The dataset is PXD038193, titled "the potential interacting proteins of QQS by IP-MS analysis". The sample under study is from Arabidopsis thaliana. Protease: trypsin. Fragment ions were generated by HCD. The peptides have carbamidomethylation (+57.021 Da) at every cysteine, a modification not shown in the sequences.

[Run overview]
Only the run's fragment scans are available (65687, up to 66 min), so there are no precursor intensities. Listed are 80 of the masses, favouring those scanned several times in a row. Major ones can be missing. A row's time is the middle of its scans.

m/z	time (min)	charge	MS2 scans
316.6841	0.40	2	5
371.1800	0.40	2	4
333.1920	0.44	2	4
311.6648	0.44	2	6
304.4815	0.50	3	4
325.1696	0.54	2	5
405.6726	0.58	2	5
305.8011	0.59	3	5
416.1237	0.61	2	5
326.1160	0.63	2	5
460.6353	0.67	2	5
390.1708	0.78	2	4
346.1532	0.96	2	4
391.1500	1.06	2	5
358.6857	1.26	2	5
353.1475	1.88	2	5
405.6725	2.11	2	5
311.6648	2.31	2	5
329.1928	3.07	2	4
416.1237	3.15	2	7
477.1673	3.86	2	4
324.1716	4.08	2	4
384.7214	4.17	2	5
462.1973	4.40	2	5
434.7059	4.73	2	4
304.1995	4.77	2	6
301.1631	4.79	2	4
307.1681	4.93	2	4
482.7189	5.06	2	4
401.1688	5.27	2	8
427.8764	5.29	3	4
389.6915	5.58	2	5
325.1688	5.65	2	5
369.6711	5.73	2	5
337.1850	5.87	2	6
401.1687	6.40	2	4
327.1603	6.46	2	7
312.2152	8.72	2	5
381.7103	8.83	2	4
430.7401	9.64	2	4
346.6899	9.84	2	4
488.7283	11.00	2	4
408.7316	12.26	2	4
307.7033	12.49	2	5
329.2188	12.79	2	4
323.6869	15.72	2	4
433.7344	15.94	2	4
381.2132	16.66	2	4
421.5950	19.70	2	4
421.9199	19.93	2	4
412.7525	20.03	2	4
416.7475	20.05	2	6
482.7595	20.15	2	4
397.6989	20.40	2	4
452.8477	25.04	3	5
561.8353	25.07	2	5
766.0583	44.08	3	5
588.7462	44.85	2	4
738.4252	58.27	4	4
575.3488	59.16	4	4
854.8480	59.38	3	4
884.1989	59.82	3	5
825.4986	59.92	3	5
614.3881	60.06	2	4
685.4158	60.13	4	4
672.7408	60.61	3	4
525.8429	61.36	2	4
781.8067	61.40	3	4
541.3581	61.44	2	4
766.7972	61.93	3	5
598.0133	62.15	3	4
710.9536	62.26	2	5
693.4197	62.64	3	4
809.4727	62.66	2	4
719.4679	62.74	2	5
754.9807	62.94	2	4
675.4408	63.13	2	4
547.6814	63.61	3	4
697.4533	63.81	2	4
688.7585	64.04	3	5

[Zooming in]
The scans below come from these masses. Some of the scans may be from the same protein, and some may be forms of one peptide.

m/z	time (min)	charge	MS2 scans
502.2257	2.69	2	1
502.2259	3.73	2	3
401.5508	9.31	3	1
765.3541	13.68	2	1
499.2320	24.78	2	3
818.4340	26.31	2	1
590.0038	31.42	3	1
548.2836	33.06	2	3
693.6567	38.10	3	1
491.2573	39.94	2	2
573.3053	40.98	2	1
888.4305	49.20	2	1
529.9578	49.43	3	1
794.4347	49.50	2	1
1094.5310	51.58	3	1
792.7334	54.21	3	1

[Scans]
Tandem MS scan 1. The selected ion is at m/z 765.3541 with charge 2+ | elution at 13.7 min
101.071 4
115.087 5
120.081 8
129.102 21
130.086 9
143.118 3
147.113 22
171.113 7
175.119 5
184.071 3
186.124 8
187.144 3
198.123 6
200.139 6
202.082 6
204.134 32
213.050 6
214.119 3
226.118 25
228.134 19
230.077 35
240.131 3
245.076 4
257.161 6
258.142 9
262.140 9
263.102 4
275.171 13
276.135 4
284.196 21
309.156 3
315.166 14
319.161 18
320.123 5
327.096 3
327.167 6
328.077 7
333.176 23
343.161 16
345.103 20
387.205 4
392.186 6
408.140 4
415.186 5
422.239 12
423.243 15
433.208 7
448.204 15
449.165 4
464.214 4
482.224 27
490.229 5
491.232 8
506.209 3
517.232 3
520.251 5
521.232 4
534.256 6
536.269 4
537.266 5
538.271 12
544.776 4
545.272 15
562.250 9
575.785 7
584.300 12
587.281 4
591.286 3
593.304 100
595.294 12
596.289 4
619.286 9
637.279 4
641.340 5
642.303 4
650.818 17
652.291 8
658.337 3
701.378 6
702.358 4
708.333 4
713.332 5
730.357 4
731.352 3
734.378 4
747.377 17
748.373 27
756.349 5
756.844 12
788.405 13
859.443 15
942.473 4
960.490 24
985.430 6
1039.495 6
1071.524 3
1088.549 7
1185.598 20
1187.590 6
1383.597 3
Match: NDDPQTASRPWDK (prob. 99%)
Labelled peaks:
101.071	imm Q
129.102	y1-H2O
130.086	y1-NH3
147.113	y1
202.082	a2
213.050	b2-NH3
230.077	b2
262.140	y2
309.156	int(PQT-H2O)
327.096	b3-H2O
327.167	int(PQT)
328.077	b3-NH3
345.103	b3
536.269	y9-NH3^2
544.776	y9^2
545.272	y4
584.300	y10-H2O^2
593.304	y10^2
641.340	int(PQTASR)
642.303	y11-NH3^2
650.818	y11^2
701.378	y5
708.333	y12^2
756.349	prec-H2O^2
756.844	prec-NH3^2
788.405	y6
859.443	y7
942.473	y8-H2O
960.490	y8
985.430	b9
1071.524	y9-NH3
1088.549	y9
1185.598	y10
1383.597	b12

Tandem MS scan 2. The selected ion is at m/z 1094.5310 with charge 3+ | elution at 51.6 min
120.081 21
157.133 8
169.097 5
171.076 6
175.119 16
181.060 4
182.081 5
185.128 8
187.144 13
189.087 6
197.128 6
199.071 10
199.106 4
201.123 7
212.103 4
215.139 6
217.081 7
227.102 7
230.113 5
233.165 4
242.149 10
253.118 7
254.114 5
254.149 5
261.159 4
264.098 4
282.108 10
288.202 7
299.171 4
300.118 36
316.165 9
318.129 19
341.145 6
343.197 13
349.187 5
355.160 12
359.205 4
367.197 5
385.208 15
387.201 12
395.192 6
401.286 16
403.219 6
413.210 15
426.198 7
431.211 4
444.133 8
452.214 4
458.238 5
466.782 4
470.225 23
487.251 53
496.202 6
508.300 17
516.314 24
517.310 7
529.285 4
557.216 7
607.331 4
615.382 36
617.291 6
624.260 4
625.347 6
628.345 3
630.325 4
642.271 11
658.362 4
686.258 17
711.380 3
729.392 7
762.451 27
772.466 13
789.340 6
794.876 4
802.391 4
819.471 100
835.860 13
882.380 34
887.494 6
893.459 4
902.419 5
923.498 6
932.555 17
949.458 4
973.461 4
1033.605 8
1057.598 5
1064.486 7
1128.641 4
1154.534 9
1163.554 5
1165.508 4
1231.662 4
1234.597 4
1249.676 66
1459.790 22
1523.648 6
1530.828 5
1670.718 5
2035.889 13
Match: AINTGWLHPSINQFNPEQAVDFDTVPNEK (prob. 90%)
Labelled peaks:
120.081	imm F
157.133	a2
185.128	b2
299.171	b3
470.225	y4-NH3
487.251	y4
794.876	y14^2
802.391	y7
893.459	b8
949.458	y8
1064.486	y9
1163.554	y10
1234.597	y11
Probable co-eluting peptide: AAVTPAFAPAYAGINGLGVSLAR (2+), giving y1 175.119, b3 242.149, b4 343.197, b8 729.392, y8 772.466

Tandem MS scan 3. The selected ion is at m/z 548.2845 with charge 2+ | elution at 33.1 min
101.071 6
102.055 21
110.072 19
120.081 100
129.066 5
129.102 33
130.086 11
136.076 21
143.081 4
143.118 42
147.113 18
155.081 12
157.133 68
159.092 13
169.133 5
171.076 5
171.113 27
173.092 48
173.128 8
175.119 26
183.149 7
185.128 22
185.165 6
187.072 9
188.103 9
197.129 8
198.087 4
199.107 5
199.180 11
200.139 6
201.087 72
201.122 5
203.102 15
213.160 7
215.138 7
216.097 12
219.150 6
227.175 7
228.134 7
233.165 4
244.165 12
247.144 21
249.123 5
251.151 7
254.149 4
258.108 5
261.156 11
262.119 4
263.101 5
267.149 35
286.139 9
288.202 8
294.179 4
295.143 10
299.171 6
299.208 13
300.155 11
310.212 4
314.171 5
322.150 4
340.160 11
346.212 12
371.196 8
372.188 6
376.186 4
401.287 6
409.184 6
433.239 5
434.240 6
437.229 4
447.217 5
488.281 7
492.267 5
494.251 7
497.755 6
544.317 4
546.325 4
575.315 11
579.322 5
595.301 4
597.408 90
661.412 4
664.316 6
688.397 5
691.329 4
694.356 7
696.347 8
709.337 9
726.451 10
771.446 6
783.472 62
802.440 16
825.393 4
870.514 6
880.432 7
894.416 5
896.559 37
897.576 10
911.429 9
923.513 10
Match: AINTGWLHPS (prob. 50%)
Labelled peaks:
110.072	imm H
157.133	a2
159.092	imm W
185.128	b2
203.102	y2
299.171	b3
322.150	y3-H2O
340.160	y3
447.217	y8-H2O^2
696.347	y6
894.416	y8-NH3
911.429	y8

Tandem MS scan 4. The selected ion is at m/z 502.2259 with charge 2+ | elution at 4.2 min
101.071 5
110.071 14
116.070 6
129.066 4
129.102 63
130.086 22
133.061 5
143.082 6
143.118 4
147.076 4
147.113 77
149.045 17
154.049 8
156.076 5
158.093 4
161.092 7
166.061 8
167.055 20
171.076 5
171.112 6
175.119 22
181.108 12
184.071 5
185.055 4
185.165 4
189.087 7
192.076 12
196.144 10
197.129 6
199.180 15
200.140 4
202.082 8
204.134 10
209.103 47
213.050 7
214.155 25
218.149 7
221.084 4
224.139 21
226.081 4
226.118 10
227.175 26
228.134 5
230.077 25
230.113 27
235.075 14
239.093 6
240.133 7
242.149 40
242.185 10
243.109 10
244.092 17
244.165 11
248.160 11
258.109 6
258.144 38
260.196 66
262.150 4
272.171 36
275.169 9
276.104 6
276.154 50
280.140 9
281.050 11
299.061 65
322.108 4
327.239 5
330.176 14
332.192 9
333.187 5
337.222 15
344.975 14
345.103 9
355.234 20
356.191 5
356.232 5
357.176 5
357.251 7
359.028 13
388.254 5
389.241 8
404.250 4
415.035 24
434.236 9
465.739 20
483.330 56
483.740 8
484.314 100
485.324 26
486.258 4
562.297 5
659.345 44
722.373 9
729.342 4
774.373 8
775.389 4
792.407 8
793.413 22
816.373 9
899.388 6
Against scan 1, the neutral mass is about 526.26 Da lighter. The peaks in common include scan 1's b2 and b3. Moved by the same mass: that scan's y5 to 175.119 (y1 here), y6 to 262.150 (y2 here), y7 to 333.187 (y3 here), y8 to 434.236 (y4 here), y9 to 562.297 (y5 here).
Match: NDDPQTASR (prob. 90%)
Labelled peaks:
101.071	imm Q
158.093	y1-NH3
175.119	y1
202.082	a2
213.050	b2-NH3
230.077	b2
262.150	y2
330.176	y6^2
333.187	y3
345.103	b3
434.236	y4
562.297	y5
659.345	y6
774.373	y7

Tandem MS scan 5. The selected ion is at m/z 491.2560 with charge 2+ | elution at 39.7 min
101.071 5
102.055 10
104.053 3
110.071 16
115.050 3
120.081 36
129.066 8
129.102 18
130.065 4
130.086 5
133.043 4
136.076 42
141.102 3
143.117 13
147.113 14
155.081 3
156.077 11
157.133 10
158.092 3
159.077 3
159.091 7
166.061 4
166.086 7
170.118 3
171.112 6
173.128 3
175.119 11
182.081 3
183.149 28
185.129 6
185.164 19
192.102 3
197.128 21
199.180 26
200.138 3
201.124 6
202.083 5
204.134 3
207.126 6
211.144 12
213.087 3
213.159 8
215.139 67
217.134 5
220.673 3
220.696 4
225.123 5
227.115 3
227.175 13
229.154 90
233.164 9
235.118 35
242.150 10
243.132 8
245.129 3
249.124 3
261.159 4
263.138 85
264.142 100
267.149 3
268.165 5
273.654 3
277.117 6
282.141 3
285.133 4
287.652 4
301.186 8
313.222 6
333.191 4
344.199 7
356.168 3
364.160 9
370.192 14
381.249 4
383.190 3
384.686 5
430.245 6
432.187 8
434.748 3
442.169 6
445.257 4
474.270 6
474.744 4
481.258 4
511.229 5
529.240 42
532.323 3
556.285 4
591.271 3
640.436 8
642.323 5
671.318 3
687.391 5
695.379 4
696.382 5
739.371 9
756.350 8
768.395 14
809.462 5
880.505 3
Match: EIPLPHEF (prob. 80%)
Labelled peaks:
102.055	a1
110.071	imm H
120.081	imm F
166.086	y1
215.139	a2
225.123	b2-H2O
243.132	b2
277.117	y2-H2O
344.199	b6^2
364.160	int(PHE)
370.192	y6^2
432.187	y3
445.257	int(PLPH)
511.229	y4-H2O
529.240	y4
642.323	y5
687.391	b6
739.371	y6

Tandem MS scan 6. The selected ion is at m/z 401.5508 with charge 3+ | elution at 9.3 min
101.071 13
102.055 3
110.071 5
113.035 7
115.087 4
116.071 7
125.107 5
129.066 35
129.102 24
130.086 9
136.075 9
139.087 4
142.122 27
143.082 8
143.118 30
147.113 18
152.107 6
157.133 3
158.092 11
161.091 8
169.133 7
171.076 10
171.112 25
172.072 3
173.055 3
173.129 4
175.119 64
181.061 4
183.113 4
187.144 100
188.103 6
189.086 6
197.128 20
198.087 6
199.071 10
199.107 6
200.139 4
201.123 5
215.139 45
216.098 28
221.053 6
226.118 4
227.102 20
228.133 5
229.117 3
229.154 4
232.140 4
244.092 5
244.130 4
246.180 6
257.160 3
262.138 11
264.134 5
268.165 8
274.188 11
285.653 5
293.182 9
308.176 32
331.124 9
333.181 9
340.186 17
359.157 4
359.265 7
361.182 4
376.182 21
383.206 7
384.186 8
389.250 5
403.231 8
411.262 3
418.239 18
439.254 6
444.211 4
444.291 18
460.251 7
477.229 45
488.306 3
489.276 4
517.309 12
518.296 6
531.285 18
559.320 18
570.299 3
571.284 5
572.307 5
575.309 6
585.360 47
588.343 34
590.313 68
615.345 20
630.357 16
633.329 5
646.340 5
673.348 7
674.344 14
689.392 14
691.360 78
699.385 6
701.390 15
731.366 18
Match: KALESANLGGDK (prob. 90%)
Labelled peaks:
102.055	imm E
129.102	y1-H2O
130.086	y1-NH3
147.113	y1
183.113	b2-NH3
200.139	b2
244.130	y2-H2O
262.138	y2
359.157	y4-NH3
376.182	y4
674.344	y7

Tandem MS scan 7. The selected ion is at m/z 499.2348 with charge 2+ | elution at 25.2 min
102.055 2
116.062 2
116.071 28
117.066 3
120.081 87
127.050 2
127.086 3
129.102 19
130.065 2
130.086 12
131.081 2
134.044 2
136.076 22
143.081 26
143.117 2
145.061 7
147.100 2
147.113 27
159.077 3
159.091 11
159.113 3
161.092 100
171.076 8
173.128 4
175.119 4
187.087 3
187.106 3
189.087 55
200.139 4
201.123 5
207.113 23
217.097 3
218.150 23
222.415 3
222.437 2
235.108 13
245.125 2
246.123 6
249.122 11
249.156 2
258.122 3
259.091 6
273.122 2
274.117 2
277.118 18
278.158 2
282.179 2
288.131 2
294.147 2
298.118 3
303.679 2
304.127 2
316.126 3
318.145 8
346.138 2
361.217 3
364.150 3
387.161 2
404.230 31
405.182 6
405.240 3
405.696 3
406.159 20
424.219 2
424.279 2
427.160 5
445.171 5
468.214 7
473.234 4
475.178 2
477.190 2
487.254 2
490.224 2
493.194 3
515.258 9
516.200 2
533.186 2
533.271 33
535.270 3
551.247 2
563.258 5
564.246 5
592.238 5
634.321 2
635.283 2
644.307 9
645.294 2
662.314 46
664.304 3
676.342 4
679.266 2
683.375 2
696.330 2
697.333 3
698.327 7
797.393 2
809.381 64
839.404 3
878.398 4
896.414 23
Match: TSFEEWAK (prob. 99%)
Labelled peaks:
102.055	imm E
120.081	imm F
129.102	y1-H2O
130.086	y1-NH3
147.113	y1
159.091	imm W
161.092	a2
171.076	b2-H2O
189.087	b2
200.139	y2-H2O
201.123	y2-NH3
207.113	int(SF-CO)
217.097	int(SF-H2O)
218.150	y2
235.108	int(SF)
249.122	int(FE-CO)
258.122	int(WA)
259.091	int(EE)
277.118	int(FE)
288.131	int(EW-CO)
298.118	int(EW-H2O)
316.126	int(EW)
318.145	b3-H2O
346.138	int(SFE-H2O)
364.150	int(SFE)
404.230	y3
406.159	int(FEE)
427.160	int(EEW-H2O)
445.171	int(EEW)
490.224	prec-H2O^2
493.194	int(SFEE)
515.258	y4-H2O
533.271	y4
592.238	int(FEEW)
644.307	y5-H2O
662.314	y5
809.381	y6
878.398	y7-H2O
896.414	y7

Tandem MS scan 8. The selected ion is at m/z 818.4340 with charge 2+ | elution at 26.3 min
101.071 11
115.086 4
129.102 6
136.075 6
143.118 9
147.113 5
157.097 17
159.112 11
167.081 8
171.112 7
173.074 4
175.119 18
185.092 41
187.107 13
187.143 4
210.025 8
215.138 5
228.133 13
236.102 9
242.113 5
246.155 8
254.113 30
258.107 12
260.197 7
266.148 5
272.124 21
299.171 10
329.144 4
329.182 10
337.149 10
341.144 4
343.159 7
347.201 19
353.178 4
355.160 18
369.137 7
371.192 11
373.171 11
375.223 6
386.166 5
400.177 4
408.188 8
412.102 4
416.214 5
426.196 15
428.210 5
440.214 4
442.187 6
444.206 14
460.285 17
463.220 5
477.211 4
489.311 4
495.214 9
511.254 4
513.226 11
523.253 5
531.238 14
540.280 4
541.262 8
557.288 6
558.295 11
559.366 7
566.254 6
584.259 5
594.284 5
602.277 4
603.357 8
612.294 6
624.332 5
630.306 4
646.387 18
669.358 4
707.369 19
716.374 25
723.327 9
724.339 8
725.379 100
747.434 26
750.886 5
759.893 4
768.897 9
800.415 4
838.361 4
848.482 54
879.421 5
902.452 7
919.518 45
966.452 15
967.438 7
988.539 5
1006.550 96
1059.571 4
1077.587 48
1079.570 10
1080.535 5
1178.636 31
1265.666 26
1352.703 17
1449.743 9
Match: VSPSSTASATTSVLTAR (prob. 99%)
Labelled peaks:
157.097	int(SP-CO)
159.112	a2
167.081	int(SP-H2O)
175.119	y1
185.092	int(SP)
187.107	b2
187.143	int(LT-CO)
215.138	int(LT)
246.155	y2
254.113	int(SPS-H2O)
266.148	b3-H2O
272.124	int(SPS)
347.201	y3
353.178	b4-H2O
371.192	b4
373.171	int(PSST)
440.214	b5-H2O
444.206	int(PSSTA)
460.285	y4
531.238	int(PSSTAS)
541.262	b6-H2O
612.294	b7-H2O
624.332	y13-H2O^2
630.306	b7
646.387	y6
716.374	y15-H2O^2
725.379	y15^2
747.434	y7
759.893	y16-H2O^2
768.897	y16^2
848.482	y8
919.518	y9
988.539	y10-H2O
1006.550	y10
1059.571	y11-H2O
1077.587	y11
1178.636	y12
1265.666	y13
1352.703	y14
1449.743	y15

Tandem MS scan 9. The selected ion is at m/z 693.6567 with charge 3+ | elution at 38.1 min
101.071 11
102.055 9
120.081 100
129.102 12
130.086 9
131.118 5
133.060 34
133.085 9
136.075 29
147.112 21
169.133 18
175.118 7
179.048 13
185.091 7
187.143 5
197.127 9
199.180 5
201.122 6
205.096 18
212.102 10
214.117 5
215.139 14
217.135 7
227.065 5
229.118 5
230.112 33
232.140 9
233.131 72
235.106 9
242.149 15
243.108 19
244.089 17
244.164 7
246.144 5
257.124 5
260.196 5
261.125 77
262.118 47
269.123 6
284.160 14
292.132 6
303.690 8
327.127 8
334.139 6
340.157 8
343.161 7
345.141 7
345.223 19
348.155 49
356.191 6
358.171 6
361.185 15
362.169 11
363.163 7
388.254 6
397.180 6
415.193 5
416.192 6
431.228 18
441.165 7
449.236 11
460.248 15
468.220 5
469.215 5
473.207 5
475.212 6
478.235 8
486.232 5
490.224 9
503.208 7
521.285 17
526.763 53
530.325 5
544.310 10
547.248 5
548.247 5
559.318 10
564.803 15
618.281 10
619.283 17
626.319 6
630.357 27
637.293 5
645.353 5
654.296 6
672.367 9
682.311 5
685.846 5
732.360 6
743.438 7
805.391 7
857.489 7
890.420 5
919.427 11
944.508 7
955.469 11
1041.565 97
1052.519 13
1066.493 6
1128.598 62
Match: LQNPNDPSFFNCDAALQK (prob. 90%)
Labelled peaks:
101.071	imm Q
120.081	imm F
129.102	y1-H2O
130.086	y1-NH3
147.112	y1
242.149	b2
356.191	b3
388.254	y3
530.325	y5
645.353	y6
682.311	b6
805.391	y7
919.427	y8
1066.493	y9

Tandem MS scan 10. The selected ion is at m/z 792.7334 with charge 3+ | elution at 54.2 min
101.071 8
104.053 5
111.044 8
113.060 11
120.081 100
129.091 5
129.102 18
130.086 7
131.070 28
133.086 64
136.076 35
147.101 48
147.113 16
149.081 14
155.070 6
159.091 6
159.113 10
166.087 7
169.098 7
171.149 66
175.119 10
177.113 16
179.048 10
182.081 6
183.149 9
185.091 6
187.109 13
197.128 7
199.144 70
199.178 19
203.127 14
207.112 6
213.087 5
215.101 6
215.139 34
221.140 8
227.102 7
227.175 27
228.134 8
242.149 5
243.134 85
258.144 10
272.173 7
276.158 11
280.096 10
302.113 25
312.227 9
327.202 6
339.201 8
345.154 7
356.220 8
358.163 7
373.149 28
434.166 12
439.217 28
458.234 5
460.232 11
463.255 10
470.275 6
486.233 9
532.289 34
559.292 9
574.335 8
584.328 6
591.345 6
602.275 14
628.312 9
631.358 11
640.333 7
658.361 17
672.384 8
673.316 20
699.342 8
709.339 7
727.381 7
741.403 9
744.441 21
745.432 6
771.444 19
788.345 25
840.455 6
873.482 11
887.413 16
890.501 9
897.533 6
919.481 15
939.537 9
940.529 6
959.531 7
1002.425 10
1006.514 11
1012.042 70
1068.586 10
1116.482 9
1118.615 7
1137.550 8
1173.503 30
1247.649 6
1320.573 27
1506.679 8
Match: VVITGMGLVSVFGNDVDAYYEK (prob. 99%)
Labelled peaks:
104.053	imm M
120.081	imm F
129.102	y1-H2O
130.086	y1-NH3
136.076	imm Y
147.113	y1
171.149	a2
199.144	b2
258.144	y2-H2O
276.158	y2
312.227	b3
434.166	int(FGND)
439.217	y3
602.275	y4
658.361	b7
673.316	y5
771.444	b8
788.345	y6
887.413	y7
939.537	b10-H2O
1002.425	y8
1116.482	y9
1173.503	y10
1320.573	y11
1506.679	y13

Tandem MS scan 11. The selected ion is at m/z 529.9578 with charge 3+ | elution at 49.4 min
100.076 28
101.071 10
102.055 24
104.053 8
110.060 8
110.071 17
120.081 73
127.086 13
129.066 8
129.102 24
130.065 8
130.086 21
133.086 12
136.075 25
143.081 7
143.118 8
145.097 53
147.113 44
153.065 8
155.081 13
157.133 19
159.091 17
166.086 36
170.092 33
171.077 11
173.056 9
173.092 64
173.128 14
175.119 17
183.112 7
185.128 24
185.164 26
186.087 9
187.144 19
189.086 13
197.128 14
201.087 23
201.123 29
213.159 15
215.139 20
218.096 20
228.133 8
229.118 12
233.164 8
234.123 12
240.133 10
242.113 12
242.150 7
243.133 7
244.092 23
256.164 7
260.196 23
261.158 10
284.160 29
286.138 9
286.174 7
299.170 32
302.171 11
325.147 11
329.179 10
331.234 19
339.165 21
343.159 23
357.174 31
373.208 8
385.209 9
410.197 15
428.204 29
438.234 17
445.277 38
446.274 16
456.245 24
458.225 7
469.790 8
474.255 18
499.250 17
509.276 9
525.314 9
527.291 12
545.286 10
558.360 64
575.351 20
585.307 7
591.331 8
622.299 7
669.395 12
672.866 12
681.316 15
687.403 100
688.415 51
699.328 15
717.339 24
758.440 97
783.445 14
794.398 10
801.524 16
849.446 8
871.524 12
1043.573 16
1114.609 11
Match: ATSTLAGDLAEINAIK (prob. 99%)
Labelled peaks:
102.055	imm E
129.102	y1-H2O
130.086	y1-NH3
145.097	a2
147.113	y1
155.081	b2-H2O
173.092	b2
242.113	b3-H2O
242.150	int(LAG)
244.092	int(AGD)
260.196	y2
284.160	int(STL-H2O)
286.138	int(GDL)
286.174	int(TLA)
299.170	int(INA)
302.171	int(STL)
331.234	y3
339.165	int(EIN-H2O)
343.159	b4-H2O
357.174	int(EIN)
373.208	int(STLA)
445.277	y4
456.245	b5-H2O
474.255	b5
558.360	y5
669.395	y6-H2O
687.403	y6
699.328	b8-H2O
717.339	b8
758.440	y7
871.524	y8
1043.573	y10
1114.609	y11

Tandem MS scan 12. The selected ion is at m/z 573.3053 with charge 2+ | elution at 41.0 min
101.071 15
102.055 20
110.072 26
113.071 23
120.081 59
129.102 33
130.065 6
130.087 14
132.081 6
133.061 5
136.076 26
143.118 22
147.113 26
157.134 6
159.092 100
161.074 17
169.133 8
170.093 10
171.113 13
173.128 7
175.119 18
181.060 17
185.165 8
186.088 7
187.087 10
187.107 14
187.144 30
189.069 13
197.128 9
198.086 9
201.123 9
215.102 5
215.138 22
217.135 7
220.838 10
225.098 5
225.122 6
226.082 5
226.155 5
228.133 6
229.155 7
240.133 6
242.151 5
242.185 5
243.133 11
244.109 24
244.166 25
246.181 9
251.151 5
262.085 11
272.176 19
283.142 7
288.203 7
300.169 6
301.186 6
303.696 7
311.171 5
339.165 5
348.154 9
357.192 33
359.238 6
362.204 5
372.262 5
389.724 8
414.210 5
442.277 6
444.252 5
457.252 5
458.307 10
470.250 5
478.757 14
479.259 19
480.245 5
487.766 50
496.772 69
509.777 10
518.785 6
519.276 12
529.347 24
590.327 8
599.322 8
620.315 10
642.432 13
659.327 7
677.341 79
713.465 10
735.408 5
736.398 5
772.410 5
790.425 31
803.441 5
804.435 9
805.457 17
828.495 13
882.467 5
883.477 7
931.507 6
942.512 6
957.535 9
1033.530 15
Match: GMEDALAVAIR (prob. 90%)
Labelled peaks:
102.055	imm E
161.074	a2
175.119	y1
189.069	b2
288.203	y2
359.238	y3
458.307	y4
529.347	y5
642.432	y6
713.465	y7
828.495	y8
957.535	y9
Probable co-eluting peptide: IGWIGTGVMGR (2+), giving b2 171.113, b3 357.192, y6 620.315, y7 677.341, y8 790.425, y10 1033.530

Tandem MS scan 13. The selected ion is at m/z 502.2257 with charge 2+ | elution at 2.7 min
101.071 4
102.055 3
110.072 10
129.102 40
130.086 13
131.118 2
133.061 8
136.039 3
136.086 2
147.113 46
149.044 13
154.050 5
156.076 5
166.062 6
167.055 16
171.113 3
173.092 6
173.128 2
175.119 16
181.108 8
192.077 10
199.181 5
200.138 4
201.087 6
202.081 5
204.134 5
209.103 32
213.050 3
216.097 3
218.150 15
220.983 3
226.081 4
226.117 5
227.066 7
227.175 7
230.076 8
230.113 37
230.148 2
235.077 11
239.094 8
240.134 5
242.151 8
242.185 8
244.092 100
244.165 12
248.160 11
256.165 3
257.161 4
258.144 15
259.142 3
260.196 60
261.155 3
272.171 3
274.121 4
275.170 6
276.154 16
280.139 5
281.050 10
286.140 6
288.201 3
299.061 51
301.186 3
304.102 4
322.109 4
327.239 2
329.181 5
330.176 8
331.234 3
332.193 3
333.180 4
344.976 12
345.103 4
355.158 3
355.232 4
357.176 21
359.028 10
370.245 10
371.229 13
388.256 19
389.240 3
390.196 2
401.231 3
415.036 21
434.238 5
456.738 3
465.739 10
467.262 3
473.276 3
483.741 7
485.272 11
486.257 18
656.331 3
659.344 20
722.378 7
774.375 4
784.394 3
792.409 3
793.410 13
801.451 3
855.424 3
Match: unassigned

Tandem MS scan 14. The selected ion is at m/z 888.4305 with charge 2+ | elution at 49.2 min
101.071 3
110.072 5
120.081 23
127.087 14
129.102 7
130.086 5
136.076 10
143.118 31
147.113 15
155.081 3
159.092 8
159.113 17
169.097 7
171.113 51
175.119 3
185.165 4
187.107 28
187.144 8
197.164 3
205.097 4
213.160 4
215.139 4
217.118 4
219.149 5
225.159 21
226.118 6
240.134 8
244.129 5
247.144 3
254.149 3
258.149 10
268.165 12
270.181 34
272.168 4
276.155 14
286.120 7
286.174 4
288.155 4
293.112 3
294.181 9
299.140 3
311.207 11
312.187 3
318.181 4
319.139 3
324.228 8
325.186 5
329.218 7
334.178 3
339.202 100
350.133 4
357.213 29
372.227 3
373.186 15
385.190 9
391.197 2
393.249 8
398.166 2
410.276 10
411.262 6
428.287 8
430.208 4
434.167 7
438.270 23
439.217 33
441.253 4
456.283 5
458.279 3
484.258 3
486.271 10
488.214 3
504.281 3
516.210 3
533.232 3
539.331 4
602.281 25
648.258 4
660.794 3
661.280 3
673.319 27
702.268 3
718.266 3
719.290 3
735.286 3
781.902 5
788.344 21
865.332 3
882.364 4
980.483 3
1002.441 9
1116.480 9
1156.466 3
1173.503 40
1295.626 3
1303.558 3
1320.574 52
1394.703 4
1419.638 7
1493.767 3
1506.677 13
Relative to scan 10, this peptide measures about 600.33 Da lighter. The peaks in common include that scan's y4, y5, y6, y8, y9, y10, y11 and y13. Shifted by that mass: scan 10's b8 to 171.113 (b2 here).
Match: GLVSVFGNDVDAYYEK (prob. 99%)
Labelled peaks:
120.081	imm F
129.102	y1-H2O
130.086	y1-NH3
136.076	imm Y
143.118	a2
147.113	y1
159.113	int(VS-CO)
169.097	int(VS-H2O)
171.113	b2
185.165	int(LV-CO)
187.107	int(VS)
205.097	int(FG)
213.160	int(LV)
219.149	int(VF-CO)
247.144	int(VF)
268.165	int(VSV-H2O)
270.181	b3
276.155	y2
286.174	int(VSV)
293.112	int(YE)
319.139	int(FGN)
329.218	a4
334.178	int(SVF)
339.202	b4-H2O
350.133	int(DAY)
357.213	b4
391.197	int(SVFG)
428.287	a5
434.167	int(FGND)
438.270	b5-H2O
439.217	y3
456.283	b5
602.281	y4
660.794	y11^2
673.319	y5
788.344	y6
1002.441	y8
1116.480	y9
1173.503	y10
1303.558	y11-NH3
1320.574	y11
1419.638	y12
1506.677	y13

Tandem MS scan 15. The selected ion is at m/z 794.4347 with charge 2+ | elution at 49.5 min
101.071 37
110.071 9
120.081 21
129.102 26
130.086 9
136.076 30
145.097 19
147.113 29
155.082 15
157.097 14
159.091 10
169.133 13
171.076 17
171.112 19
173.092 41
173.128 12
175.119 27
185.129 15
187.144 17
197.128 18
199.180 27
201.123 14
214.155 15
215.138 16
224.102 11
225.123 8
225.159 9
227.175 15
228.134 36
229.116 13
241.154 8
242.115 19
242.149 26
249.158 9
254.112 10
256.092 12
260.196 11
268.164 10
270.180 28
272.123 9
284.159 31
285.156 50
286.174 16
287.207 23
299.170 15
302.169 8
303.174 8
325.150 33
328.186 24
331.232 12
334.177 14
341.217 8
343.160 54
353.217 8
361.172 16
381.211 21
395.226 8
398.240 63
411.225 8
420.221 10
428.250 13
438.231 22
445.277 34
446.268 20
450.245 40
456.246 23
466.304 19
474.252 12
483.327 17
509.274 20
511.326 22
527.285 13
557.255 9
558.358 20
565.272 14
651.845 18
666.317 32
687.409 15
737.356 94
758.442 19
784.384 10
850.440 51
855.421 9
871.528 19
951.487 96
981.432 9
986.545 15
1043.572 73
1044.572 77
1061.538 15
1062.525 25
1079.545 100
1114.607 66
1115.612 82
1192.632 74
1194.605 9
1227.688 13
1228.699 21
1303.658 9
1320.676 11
The same neutral mass as scan 11, at another charge and at about the same time. Shared peaks include that scan's y3, y4, y5, y6, y7, y8, y10 and y11.
Match: ATSTLAGDLAEINAIK (prob. 99%)
Labelled peaks:
129.102	y1-H2O
130.086	y1-NH3
145.097	a2
147.113	y1
155.082	b2-H2O
173.092	b2
242.115	b3-H2O
242.149	int(LAG)
260.196	y2
268.164	int(TLA-H2O)
284.159	int(STL-H2O)
286.174	int(TLA)
299.170	int(INA)
302.169	int(STL)
331.232	y3
343.160	b4-H2O
361.172	b4
428.250	y4-NH3
445.277	y4
456.246	b5-H2O
474.252	b5
527.285	b6-H2O
558.358	y5
687.409	y6
758.442	y7
871.528	y8
986.545	y9
1043.572	y10
1044.572	y10 13C
1114.607	y11
1115.612	y11 13C
1227.688	y12

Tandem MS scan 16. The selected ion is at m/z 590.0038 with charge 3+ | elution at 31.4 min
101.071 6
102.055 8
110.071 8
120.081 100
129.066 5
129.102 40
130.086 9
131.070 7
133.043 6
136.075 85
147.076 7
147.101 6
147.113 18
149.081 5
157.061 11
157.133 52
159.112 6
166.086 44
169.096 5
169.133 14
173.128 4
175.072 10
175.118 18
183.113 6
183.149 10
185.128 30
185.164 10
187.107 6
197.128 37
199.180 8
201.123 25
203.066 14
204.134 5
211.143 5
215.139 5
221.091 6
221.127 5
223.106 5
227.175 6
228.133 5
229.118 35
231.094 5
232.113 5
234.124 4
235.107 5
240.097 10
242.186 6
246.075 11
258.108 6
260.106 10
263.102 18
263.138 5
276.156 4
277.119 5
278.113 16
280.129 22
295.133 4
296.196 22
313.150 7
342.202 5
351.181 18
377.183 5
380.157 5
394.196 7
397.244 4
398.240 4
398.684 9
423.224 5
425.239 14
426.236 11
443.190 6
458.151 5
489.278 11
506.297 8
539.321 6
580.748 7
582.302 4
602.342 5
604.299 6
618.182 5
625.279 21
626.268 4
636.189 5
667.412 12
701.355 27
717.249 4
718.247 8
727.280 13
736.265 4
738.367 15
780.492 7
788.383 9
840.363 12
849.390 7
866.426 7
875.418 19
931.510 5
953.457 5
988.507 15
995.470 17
Match: LKPTNIILSSPDNTVR (prob. 90%)
Labelled peaks:
175.118	y1
242.186	b2
351.181	y6^2
489.278	y4
604.299	y5
667.412	b6
701.355	y6
780.492	b7
788.383	y7
875.418	y8
988.507	y9

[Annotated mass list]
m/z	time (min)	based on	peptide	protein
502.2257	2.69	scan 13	unknown	-
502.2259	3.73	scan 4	NDDPQTASR	KAS1
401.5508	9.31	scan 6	KALESANLGGDK	KAS1
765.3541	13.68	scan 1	NDDPQTASRPWDK	KAS1
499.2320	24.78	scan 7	TSFEEWAK	psaA
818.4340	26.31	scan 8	VSPSSTASATTSVLTAR	TIF3F1
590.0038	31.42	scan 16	LKPTNIILSSPDNTVR	At5g10020
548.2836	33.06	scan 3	AINTGWLHPS (uncertain)	KAS1, if the peptide is right
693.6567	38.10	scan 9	LQNPNDPSFFNCDAALQK	At5g14170
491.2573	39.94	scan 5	EIPLPHEF (uncertain)	psaA, if the peptide is right
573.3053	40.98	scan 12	GMEDALAVAIR	At5g10020
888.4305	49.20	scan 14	GLVSVFGNDVDAYYEK	KAS1
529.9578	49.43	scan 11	ATSTLAGDLAEINAIK	KAS1
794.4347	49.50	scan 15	ATSTLAGDLAEINAIK	KAS1
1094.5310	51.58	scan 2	AINTGWLHPSINQFNPEQAVDFDTVPNEK	KAS1
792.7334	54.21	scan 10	VVITGMGLVSVFGNDVDAYYEK	KAS1

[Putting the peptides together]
- Scans 1, 2, 4, 6, 10, 11, 14 and 15: 7 peptides of 3-oxoacyl-[acyl-carrier-protein] synthase I, chloroplastic (KAS1, P52410). These scans cover residues 63-84, 141-152, 273-285, 365-380 and 416-444 of its 473 residues. Scan 3 may belong here too.
- Scans 12 and 16: 2 peptides of Probable inactive receptor kinase At5g10020 (At5g10020, Q0WR59). These scans cover residues 895-910 and 1015-1025 of its 1048 residues.